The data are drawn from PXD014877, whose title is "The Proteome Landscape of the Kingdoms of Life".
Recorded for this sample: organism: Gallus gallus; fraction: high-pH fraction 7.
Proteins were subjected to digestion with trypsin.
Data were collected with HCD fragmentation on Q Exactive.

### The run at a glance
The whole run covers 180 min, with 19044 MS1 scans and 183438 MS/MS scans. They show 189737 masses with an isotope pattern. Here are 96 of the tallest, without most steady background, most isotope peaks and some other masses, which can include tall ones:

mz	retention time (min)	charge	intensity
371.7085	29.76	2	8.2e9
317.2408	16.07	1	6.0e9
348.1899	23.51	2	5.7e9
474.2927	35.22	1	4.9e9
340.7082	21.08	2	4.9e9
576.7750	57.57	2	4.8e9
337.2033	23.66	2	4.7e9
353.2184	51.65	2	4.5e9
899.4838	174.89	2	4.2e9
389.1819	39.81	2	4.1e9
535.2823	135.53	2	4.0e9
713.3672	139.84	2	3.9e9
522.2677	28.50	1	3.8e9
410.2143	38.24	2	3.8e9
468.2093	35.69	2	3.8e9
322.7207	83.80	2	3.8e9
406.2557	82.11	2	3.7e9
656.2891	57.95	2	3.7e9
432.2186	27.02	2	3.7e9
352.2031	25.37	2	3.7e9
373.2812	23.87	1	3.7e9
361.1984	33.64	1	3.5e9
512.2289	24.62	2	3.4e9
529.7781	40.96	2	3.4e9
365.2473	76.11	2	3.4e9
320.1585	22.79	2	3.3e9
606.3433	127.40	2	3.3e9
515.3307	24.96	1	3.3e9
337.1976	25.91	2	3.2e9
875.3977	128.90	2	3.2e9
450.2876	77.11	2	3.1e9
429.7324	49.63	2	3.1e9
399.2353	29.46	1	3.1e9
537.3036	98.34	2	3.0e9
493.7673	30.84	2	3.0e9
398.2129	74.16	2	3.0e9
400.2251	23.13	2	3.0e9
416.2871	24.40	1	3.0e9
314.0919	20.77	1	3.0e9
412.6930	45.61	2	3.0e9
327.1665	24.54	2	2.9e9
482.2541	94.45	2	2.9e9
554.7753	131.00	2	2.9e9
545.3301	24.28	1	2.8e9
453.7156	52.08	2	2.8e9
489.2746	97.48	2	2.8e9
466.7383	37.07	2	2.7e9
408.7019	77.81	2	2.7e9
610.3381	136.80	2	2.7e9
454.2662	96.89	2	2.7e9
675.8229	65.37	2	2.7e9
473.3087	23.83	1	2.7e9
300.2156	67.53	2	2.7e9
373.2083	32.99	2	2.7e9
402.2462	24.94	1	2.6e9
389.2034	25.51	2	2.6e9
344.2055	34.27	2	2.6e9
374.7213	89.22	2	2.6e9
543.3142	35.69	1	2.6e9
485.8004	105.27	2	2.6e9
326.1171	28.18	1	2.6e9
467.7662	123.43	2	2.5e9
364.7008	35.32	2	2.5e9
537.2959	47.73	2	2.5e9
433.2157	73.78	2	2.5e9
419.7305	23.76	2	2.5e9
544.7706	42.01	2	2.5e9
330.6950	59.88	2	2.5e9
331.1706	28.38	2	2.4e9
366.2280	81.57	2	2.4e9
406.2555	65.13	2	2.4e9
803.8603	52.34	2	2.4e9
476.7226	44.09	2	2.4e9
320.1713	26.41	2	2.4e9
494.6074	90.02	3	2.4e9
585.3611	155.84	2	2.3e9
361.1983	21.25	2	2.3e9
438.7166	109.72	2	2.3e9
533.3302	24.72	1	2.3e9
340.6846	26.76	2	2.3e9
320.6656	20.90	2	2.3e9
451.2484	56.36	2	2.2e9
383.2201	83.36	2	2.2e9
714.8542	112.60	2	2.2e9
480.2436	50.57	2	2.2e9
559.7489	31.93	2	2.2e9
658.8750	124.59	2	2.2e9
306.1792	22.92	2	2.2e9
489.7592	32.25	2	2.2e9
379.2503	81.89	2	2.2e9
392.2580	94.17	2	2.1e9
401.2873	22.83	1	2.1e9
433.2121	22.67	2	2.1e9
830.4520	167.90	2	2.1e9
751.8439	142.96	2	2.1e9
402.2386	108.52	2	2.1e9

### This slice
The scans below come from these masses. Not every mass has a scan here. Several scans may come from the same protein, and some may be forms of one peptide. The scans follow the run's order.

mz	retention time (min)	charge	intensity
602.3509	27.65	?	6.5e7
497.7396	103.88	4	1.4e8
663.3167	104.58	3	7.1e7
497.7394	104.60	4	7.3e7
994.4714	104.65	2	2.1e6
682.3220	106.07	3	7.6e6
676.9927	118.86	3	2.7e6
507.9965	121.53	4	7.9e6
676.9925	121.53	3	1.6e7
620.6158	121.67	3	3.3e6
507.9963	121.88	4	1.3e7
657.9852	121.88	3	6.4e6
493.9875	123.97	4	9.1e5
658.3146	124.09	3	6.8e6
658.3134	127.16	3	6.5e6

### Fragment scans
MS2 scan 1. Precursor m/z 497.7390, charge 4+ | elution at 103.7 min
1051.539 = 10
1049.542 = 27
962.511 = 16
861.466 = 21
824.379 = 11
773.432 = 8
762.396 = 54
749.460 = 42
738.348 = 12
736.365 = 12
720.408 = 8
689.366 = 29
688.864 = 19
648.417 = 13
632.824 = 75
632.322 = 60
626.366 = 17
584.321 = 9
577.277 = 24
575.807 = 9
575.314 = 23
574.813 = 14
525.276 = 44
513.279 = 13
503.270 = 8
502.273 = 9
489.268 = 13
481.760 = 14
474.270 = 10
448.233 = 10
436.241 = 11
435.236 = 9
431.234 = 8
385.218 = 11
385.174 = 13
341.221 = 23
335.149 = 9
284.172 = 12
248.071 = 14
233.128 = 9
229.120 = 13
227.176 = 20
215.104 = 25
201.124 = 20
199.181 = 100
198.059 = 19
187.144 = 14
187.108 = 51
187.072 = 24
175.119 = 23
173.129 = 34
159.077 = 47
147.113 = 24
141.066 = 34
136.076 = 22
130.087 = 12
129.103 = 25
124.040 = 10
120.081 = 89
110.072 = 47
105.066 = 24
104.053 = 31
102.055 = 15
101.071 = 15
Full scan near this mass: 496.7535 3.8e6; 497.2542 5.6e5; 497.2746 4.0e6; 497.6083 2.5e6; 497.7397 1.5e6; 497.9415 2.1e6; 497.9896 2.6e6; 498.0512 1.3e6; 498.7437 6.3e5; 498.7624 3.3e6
Peak annotations:
- 101.071: imm Q
- 102.055: imm E
- 104.053: imm M
- 110.072: imm H
- 120.081: imm F
- 129.103: y1-H2O
- 130.087: y1-NH3
- 147.113: y1
- 159.077: a2
- 187.072: b2
- 284.172: y2
- 385.218: y3
- 513.279: y4
- 575.314: y10-H2O^2
- 575.807: y10-NH3^2
- 584.321: y10^2
- 626.366: y5
- 738.348: b13^2
- 762.396: y13^2
- 773.432: y6
Putative peptide: GEMM[Oxidation]DLQHGSLFLQTHK
Confidence: tentative
Next best: GEM[Oxidation]MDLQHGSLFLQTHK - tentative
The site of the modification is ambiguous.
Source protein: L-lactate dehydrogenase B chain (LDHB, P00337)

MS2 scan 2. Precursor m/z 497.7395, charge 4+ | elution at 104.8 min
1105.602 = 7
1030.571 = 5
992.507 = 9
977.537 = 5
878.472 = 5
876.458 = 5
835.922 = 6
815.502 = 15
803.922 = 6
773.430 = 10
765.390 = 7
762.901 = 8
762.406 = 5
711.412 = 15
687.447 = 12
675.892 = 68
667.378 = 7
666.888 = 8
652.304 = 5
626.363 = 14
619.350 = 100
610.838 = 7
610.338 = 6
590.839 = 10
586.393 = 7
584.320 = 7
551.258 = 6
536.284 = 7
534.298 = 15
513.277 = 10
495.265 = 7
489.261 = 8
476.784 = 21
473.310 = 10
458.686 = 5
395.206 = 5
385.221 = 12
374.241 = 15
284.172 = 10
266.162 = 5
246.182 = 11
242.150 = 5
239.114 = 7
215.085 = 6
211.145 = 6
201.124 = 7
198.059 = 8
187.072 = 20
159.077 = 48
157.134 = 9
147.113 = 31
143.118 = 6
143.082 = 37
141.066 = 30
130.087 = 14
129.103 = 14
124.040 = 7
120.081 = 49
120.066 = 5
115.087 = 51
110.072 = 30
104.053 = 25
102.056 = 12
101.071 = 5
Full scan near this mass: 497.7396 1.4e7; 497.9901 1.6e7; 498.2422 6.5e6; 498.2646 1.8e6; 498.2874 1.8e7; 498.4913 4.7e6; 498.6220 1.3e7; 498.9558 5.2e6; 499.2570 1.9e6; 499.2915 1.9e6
Peak annotations:
- 101.071: imm Q
- 102.056: imm E
- 104.053: imm M
- 110.072: imm H
- 120.081: imm F
- 129.103: y1-H2O
- 130.087: y1-NH3
- 147.113: y1
- 159.077: a2
- 187.072: b2
- 266.162: y2-H2O
- 284.172: y2
- 385.221: y3
- 395.206: int HGSL
- 495.265: y4-H2O
- 513.277: y4
- 584.320: y10^2
- 626.363: y5
- 762.406: y13^2
- 762.901: y13^2 M+1
- 773.430: y6
- 803.922: y14-CH4SO^2
- 835.922: y14^2
- 1030.571: y9
Putative peptide: GEMM[Oxidation]DLQHGSLFLQTHK
Confidence: fairly confident
Next best: GEM[Oxidation]MDLQHGSLFLQTHK - doubtful
The site of the modification is ambiguous.
Source protein: L-lactate dehydrogenase B chain (LDHB, P00337)

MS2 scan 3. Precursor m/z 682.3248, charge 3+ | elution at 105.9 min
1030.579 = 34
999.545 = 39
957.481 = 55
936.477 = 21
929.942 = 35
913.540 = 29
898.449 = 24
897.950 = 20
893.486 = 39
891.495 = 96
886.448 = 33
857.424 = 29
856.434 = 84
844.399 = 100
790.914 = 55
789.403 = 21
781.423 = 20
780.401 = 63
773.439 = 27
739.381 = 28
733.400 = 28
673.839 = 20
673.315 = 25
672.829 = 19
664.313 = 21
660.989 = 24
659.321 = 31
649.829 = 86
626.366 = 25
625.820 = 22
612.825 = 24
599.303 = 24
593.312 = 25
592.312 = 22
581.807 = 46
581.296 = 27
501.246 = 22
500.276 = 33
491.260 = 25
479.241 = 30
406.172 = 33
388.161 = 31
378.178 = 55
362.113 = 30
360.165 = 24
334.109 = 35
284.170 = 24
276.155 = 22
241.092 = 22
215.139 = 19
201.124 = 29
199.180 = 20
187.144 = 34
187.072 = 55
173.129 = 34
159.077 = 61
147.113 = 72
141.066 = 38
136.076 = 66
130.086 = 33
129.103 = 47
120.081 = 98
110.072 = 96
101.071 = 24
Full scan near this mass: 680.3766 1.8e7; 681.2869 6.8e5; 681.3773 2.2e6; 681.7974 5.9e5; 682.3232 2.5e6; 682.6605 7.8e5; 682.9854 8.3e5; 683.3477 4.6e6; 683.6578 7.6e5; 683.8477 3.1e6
Compared with scan 2, this peptide measures about 57.02 Da heavier. Shared peaks include that scan's b2, y1, y2, y5, y6 and y9. Shifted by that mass, divided by the ion's charge: scan 2's y10^2 to 612.825, y13^2 to 790.914.
Peak annotations:
- 101.071: imm Q
- 110.072: imm H
- 120.081: imm F
- 129.103: y1-H2O
- 130.086: y1-NH3
- 147.113: y1
- 159.077: a2
- 187.072: b2
- 284.170: y2
- 334.109: b3
- 612.825: y10^2
- 626.366: y5
- 660.989: p-CH4SO^3
- 733.400: y12^2
- 773.439: y6
- 790.914: y13^2
- 856.434: y14^2
- 897.950: y15-CH4SO^2
- 898.449: y15-CH4SO^2 M+1
- 929.942: y15^2
- 1030.579: y9
Putative peptide: GEM[Oxidation]MDLQH[Carbamidomethyl]GSLFLQTHK
Confidence: leaning
Source protein: L-lactate dehydrogenase B chain (LDHB, P00337), if the peptide is right

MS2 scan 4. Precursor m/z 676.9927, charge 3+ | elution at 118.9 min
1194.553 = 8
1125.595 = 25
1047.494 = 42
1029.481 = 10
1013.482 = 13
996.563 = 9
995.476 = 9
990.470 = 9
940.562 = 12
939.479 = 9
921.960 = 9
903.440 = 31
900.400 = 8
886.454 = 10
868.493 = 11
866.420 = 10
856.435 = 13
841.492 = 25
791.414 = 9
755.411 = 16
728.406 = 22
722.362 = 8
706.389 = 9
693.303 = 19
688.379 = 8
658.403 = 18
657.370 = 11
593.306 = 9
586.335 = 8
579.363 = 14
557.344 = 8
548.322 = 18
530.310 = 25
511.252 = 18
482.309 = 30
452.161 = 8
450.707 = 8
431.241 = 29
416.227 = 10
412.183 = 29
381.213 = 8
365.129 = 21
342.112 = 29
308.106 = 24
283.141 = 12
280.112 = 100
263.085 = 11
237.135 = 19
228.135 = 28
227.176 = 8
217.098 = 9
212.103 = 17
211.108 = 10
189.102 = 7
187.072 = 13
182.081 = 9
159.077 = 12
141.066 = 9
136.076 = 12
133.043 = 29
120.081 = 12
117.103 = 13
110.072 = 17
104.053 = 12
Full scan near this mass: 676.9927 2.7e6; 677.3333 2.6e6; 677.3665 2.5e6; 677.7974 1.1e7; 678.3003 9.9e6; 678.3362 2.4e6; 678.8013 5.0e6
Peak annotations:
- 104.053: imm M
- 110.072: imm H
- 120.081: imm F
- 159.077: a2
- 187.072: b2
- 693.303: b12-H2O^2
- 755.411: y6-H2O
- 856.435: y14^2
- 868.493: y7-H2O
- 921.960: y15^2
Putative peptide: GEMMDLQH[Carbamidomethyl]GSLFLQTHK
Confidence: doubtful
Next best: GEMMDLQHGSLFLQTH[Carbamidomethyl]K - doubtful
The site of the modification is ambiguous.
Source protein: L-lactate dehydrogenase B chain (LDHB, P00337), if the peptide is right

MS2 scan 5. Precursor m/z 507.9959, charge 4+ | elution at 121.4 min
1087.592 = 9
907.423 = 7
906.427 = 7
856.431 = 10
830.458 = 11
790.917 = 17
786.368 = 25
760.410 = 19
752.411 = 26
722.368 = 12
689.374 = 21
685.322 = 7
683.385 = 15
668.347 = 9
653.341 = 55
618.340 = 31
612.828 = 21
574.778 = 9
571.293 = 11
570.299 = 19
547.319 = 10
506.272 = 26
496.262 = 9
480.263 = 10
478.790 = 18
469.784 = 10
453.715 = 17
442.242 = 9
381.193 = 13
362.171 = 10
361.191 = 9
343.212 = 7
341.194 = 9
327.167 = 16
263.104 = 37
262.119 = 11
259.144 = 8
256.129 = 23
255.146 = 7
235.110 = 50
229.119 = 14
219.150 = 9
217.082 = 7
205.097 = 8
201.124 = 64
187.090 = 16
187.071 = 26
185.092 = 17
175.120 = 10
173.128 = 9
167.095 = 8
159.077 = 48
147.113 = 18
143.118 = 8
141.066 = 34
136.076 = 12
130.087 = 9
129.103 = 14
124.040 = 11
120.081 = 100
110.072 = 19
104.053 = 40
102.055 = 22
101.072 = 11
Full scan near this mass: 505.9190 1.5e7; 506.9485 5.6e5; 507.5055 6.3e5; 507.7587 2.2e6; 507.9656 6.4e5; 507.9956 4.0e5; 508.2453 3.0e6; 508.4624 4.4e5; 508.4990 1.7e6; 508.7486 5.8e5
Relative to scan 2, this peptide measures about 41.03 Da heavier. Recurring here: that scan's b2 and y1. Shifted by that mass, divided by the ion's charge: scan 2's y14^2 to 856.431.
Peak annotations:
- 101.072: imm Q
- 102.055: imm E
- 104.053: imm M
- 110.072: imm H
- 120.081: imm F
- 129.103: y1-H2O
- 130.087: y1-NH3
- 147.113: y1
- 159.077: a2
- 187.071: b2
- 341.194: y2
- 442.242: y3
- 570.299: y4
- 571.293: y14^3
- 612.828: y10^2
- 668.347: y11-NH3^2
- 683.385: y5
- 790.917: y13^2
- 830.458: y6
- 856.431: y14^2
- 1087.592: y9
Putative peptide: GEMMDLQHGSLFLQTH[Carbamidomethyl]K
Confidence: fairly confident
Source protein: L-lactate dehydrogenase B chain (LDHB, P00337)

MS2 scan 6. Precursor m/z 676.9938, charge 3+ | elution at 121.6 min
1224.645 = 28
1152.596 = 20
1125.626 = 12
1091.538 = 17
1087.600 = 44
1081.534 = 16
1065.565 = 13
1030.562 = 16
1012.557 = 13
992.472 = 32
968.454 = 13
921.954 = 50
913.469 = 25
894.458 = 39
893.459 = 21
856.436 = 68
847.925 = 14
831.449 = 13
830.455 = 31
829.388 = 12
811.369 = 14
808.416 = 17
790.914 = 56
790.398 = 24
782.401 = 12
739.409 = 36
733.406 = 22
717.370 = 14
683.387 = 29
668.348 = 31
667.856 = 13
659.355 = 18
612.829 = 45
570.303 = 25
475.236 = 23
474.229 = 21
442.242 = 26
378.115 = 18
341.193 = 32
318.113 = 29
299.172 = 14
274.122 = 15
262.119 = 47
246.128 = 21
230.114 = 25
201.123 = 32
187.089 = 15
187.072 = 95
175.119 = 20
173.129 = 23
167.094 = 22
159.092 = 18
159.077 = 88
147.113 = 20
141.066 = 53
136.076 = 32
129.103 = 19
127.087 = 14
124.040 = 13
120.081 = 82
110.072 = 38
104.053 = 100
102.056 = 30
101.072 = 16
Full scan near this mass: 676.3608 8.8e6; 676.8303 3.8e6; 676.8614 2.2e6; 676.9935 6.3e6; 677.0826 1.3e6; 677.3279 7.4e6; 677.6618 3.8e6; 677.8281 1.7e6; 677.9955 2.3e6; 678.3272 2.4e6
The same neutral mass as scan 5, in a different charge state and at about the same time. Shared peaks include scan 5's y3, y4, y5, y6, y9, y10^2, y13^2 and y14^2.
Peak annotations:
- 101.072: imm Q
- 102.056: imm E
- 104.053: imm M
- 110.072: imm H
- 120.081: imm F
- 129.103: y1-H2O
- 147.113: y1
- 159.077: a2
- 173.129: int SL-CO
- 187.072: b2
- 201.123: int SL
- 230.114: int QT
- 318.113: b3
- 341.193: y2
- 378.115: int MMD
- 442.242: y3
- 570.303: y4
- 612.829: y10^2
- 667.856: y11-H2O^2
- 668.348: y11-NH3^2
- 683.387: y5
- 733.406: y12^2
- 782.401: y13-NH3^2
- 790.914: y13^2
- 830.455: y6
- 847.925: y14-NH3^2
- 856.436: y14^2
- 921.954: y15^2
- 1012.557: y8-H2O
- 1030.562: y8
- 1087.600: y9
- 1224.645: y10
Putative peptide: GEMMDLQHGSLFLQTH[Carbamidomethyl]K
Confidence: fairly confident
Source protein: L-lactate dehydrogenase B chain (LDHB, P00337)

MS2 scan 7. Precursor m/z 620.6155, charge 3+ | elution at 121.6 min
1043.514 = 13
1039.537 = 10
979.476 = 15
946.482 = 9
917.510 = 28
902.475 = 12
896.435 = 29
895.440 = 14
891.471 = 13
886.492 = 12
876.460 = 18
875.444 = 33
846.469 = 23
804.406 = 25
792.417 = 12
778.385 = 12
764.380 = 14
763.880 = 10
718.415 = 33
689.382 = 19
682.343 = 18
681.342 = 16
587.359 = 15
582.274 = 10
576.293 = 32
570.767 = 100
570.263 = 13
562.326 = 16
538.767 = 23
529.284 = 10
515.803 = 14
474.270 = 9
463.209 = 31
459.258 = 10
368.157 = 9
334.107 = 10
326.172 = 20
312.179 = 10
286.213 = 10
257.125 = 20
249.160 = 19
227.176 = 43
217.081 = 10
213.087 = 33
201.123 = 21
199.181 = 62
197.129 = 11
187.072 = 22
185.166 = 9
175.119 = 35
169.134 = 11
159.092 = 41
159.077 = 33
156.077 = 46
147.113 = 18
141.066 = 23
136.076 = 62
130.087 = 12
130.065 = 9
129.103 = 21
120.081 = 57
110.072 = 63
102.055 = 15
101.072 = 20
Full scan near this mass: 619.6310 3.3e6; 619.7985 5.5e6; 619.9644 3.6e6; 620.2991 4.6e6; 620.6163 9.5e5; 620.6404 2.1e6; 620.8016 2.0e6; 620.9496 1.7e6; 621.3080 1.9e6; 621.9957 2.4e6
Peak annotations:
- 101.072: imm Q
- 102.055: imm E
- 110.072: imm H
- 120.081: imm F
- 156.077: y1
- 159.077: a2
- 187.072: b2
- 257.125: y2
- 334.107: b3
- 368.157: y3-NH3
- 763.880: y13^2
- 764.380: y13^2 M+1
- 902.475: y8
- 1039.537: y9
Putative peptide: GEM[Oxidation]MDLQHGSLFLQTH
Confidence: tentative
Source protein: L-lactate dehydrogenase B chain (LDHB, P00337), if the peptide is right

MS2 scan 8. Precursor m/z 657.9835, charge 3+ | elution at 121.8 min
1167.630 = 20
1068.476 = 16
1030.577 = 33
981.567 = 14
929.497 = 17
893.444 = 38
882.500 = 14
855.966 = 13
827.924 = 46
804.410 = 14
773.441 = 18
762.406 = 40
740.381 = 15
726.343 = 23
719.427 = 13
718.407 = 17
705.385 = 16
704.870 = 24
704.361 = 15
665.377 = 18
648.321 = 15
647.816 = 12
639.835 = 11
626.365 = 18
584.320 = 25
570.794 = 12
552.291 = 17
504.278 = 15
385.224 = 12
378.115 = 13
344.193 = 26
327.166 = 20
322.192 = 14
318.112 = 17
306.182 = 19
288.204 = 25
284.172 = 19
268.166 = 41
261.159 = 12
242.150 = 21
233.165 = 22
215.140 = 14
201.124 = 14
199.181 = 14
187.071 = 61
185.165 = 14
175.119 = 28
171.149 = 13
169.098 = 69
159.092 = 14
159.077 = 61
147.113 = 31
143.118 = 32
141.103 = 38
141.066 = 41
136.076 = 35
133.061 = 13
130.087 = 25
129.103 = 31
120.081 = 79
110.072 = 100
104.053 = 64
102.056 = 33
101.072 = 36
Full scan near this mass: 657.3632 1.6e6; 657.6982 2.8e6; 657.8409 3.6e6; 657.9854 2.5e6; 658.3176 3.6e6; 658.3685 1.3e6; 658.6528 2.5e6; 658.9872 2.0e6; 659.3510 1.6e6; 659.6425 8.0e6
Compared with scan 5, the neutral mass is about 57.03 Da lighter. Shared peaks include scan 5's b2 and y1. Shifted by that mass: that scan's y2 to 284.172, y3 to 385.224, y5 to 626.365, y6 to 773.441, y9 to 1030.577.
Peak annotations:
- 101.072: imm Q
- 102.056: imm E
- 104.053: imm M
- 110.072: imm H
- 120.081: imm F
- 129.103: y1-H2O
- 130.087: y1-NH3
- 147.113: y1
- 159.077: a2
- 187.071: b2
- 201.124: int SL
- 233.165: int LF-CO
- 242.150: int LQ
- 261.159: int LF
- 284.172: y2
- 318.112: b3
- 378.115: int MMD
- 385.224: y3
- 584.320: y10^2
- 626.365: y5
- 639.835: y11-NH3^2
- 762.406: y13^2
- 773.441: y6
- 827.924: y14^2
- 893.444: y15^2
- 1030.577: y9
- 1167.630: y10
Putative peptide: GEMMDLQHGSLFLQTHK
Confidence: confident
Source protein: L-lactate dehydrogenase B chain (LDHB, P00337)

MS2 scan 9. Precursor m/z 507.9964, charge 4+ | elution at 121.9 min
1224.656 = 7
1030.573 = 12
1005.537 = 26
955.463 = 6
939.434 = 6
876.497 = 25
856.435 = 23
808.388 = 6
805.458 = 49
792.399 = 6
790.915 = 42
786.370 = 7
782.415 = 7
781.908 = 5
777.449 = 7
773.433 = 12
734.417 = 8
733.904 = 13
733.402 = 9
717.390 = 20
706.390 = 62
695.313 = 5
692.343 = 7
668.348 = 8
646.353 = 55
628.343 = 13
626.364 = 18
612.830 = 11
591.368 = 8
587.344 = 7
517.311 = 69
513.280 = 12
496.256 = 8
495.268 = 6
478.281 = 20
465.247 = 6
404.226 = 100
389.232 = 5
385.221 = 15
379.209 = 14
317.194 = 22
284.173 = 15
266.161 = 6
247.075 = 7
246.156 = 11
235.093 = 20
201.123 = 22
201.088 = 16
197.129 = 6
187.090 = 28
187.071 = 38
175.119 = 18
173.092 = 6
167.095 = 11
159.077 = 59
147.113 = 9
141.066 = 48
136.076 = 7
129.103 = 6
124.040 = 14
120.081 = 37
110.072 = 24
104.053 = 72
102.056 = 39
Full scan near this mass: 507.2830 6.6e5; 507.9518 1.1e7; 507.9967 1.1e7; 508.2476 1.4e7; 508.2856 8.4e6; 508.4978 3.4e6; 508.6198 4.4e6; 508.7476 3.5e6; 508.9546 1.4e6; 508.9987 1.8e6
The same precursor as scan 5. A modification may sit on another residue here, which would move the fragments between the two sites. Shared peaks include scan 5's b2, y1, y10^2, y13^2 and y14^2.
Peak annotations:
- 102.056: imm E
- 104.053: imm M
- 110.072: imm H
- 120.081: imm F
- 129.103: y1-H2O
- 147.113: y1
- 159.077: a2
- 187.071: b2
- 266.161: y2-H2O
- 284.173: y2
- 385.221: y3
- 495.268: y4-H2O
- 496.256: y4-NH3
- 513.280: y4
- 612.830: y10^2
- 626.364: y5
- 668.348: y11-NH3^2
- 733.402: y12^2
- 733.904: y12^2 M+1
- 773.433: y6
- 781.908: y13-H2O^2
- 782.415: y13-H2O^2 M+1
- 790.915: y13^2
- 856.435: y14^2
- 1030.573: y9
- 1224.656: y10
Putative peptide: GEMMDLQH[Carbamidomethyl]GSLFLQTHK
Confidence: leaning
Source protein: L-lactate dehydrogenase B chain (LDHB, P00337), if the peptide is right

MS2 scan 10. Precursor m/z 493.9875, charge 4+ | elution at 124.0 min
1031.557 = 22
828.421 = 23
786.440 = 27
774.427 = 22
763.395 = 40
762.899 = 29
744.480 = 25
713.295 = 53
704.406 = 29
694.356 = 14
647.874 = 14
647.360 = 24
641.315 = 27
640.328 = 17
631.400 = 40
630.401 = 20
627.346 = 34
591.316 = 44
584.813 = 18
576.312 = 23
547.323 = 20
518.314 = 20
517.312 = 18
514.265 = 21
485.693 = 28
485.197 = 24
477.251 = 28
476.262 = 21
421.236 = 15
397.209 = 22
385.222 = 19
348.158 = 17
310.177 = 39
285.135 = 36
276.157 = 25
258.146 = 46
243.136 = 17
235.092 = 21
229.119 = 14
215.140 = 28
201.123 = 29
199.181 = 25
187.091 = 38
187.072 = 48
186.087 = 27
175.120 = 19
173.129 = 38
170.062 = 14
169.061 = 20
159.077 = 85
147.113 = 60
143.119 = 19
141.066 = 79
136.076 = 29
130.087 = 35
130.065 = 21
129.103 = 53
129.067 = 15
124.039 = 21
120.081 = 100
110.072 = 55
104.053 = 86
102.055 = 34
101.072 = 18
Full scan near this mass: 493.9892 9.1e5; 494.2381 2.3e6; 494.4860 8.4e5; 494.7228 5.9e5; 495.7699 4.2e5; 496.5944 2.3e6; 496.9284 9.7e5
Against scan 8, this peptide measures about 0.99 Da heavier. Recurring here: scan 8's b2, y1 and y3. Shifted by that mass, divided by the ion's charge: scan 8's y5 to 627.346, y6 to 774.427, y9 to 1031.557, y10^2 to 584.813, y13^2 to 762.899.
Peak annotations:
- 101.072: imm Q
- 102.055: imm E
- 104.053: imm M
- 110.072: imm H
- 120.081: imm F
- 129.103: y1-H2O
- 130.087: y1-NH3
- 147.113: y1
- 159.077: a2
- 169.061: b2-H2O
- 187.072: b2
- 258.146: int GSL
- 385.222: y3
- 514.265: y4
- 584.813: y10^2
- 627.346: y5
- 640.328: y11-NH3^2
- 762.899: y13^2
- 763.395: y13^2 M+1
- 774.427: y6
- 828.421: y14^2
- 1031.557: y9
Putative peptide: GEMMDLQHGSLFLQ[Deamidated]THK
Confidence: confident
Source protein: L-lactate dehydrogenase B chain (LDHB, P00337)

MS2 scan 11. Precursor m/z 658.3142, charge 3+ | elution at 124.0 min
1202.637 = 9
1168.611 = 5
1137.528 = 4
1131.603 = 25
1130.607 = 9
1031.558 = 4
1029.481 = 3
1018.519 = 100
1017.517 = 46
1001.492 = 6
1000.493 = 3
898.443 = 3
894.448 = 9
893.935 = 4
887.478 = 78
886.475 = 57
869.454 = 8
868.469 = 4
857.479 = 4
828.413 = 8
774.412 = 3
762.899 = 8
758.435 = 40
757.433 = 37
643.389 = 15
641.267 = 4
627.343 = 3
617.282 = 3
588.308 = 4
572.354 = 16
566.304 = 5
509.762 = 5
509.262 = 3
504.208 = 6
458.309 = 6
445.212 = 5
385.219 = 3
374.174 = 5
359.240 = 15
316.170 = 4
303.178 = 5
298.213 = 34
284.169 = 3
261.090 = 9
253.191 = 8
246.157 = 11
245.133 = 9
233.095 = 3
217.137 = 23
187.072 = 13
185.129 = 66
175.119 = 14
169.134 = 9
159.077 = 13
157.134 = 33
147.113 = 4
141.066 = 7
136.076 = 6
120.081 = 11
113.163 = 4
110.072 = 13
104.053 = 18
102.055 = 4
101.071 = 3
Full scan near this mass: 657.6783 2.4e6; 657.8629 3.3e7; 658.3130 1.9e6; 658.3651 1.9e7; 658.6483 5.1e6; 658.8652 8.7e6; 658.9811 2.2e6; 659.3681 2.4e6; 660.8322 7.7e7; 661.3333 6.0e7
Same neutral mass as scan 10, in a different charge state and at about the same time. Recurring here: scan 10's b2, y1, y3, y5, y6, y9, y13^2 and y14^2.
Peak annotations:
- 101.071: imm Q
- 102.055: imm E
- 104.053: imm M
- 110.072: imm H
- 120.081: imm F
- 147.113: y1
- 159.077: a2
- 187.072: b2
- 284.169: y2
- 385.219: y3
- 627.343: y5
- 762.899: y13^2
- 774.412: y6
- 828.413: y14^2
- 893.935: y15^2
- 1031.558: y9
- 1168.611: y10
Putative peptide: GEMMDLQHGSLFLQ[Deamidated]THK
Confidence: fairly confident
Source protein: L-lactate dehydrogenase B chain (LDHB, P00337)

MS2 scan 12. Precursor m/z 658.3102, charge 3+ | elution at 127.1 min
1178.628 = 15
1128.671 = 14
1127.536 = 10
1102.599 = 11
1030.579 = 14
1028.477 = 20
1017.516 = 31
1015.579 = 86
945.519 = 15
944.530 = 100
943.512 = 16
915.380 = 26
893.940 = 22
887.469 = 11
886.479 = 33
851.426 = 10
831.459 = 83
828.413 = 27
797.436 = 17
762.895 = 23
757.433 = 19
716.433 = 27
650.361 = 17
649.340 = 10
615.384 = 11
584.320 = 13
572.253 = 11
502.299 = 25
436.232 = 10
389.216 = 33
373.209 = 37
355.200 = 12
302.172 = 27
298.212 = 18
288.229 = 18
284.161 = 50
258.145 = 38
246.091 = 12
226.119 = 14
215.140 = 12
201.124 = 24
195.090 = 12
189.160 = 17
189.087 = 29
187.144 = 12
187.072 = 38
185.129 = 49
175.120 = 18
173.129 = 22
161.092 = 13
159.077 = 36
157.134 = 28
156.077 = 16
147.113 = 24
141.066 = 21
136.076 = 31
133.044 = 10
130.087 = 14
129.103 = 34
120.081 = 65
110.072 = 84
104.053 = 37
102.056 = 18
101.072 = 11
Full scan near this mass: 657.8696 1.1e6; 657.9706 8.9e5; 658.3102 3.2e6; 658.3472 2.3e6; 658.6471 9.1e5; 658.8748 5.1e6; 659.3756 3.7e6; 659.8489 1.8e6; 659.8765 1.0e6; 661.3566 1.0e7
The same precursor as scan 11, but 3 min later. A modification may sit on another residue here, which would move the fragments between the two sites. Recurring here: that scan's b2, y1, y13^2, y14^2 and y15^2.
Peak annotations:
- 101.072: imm Q
- 102.056: imm E
- 104.053: imm M
- 110.072: imm H
- 120.081: imm F
- 129.103: y1-H2O
- 130.087: y1-NH3
- 147.113: y1
- 159.077: a2
- 187.072: b2
- 258.145: int GSL
- 584.320: y10^2
- 762.895: y13^2
- 828.413: y14^2
- 893.940: y15^2
- 1030.579: y9
Putative peptide: GEMMDLQ[Deamidated]HGSLFLQTHK
Confidence: leaning
Source protein: L-lactate dehydrogenase B chain (LDHB, P00337), if the peptide is right

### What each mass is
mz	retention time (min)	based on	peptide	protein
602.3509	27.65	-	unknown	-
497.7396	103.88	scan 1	GEMM[Oxidation]DLQHGSLFLQTHK (site uncertain)	LDHB
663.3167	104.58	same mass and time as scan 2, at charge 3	GEMM[Oxidation]DLQHGSLFLQTHK (site uncertain)	LDHB
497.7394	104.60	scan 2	GEMM[Oxidation]DLQHGSLFLQTHK (site uncertain)	LDHB
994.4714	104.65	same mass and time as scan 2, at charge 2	GEMM[Oxidation]DLQHGSLFLQTHK (site uncertain)	LDHB
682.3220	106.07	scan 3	GEM[Oxidation]MDLQH[Carbamidomethyl]GSLFLQTHK (uncertain)	LDHB, if the peptide is right
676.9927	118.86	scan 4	GEMMDLQH[Carbamidomethyl]GSLFLQTHK (only a guess)	LDHB, if the peptide is right
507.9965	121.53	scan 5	GEMMDLQHGSLFLQTH[Carbamidomethyl]K	LDHB
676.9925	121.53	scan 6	GEMMDLQHGSLFLQTH[Carbamidomethyl]K	LDHB
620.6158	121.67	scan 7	GEM[Oxidation]MDLQHGSLFLQTH (uncertain)	LDHB, if the peptide is right
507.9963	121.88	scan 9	GEMMDLQH[Carbamidomethyl]GSLFLQTHK (uncertain)	LDHB, if the peptide is right
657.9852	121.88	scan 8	GEMMDLQHGSLFLQTHK	LDHB
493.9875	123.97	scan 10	GEMMDLQHGSLFLQ[Deamidated]THK	LDHB
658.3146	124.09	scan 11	GEMMDLQHGSLFLQ[Deamidated]THK	LDHB
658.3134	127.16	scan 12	GEMMDLQ[Deamidated]HGSLFLQTHK (uncertain)	LDHB, if the peptide is right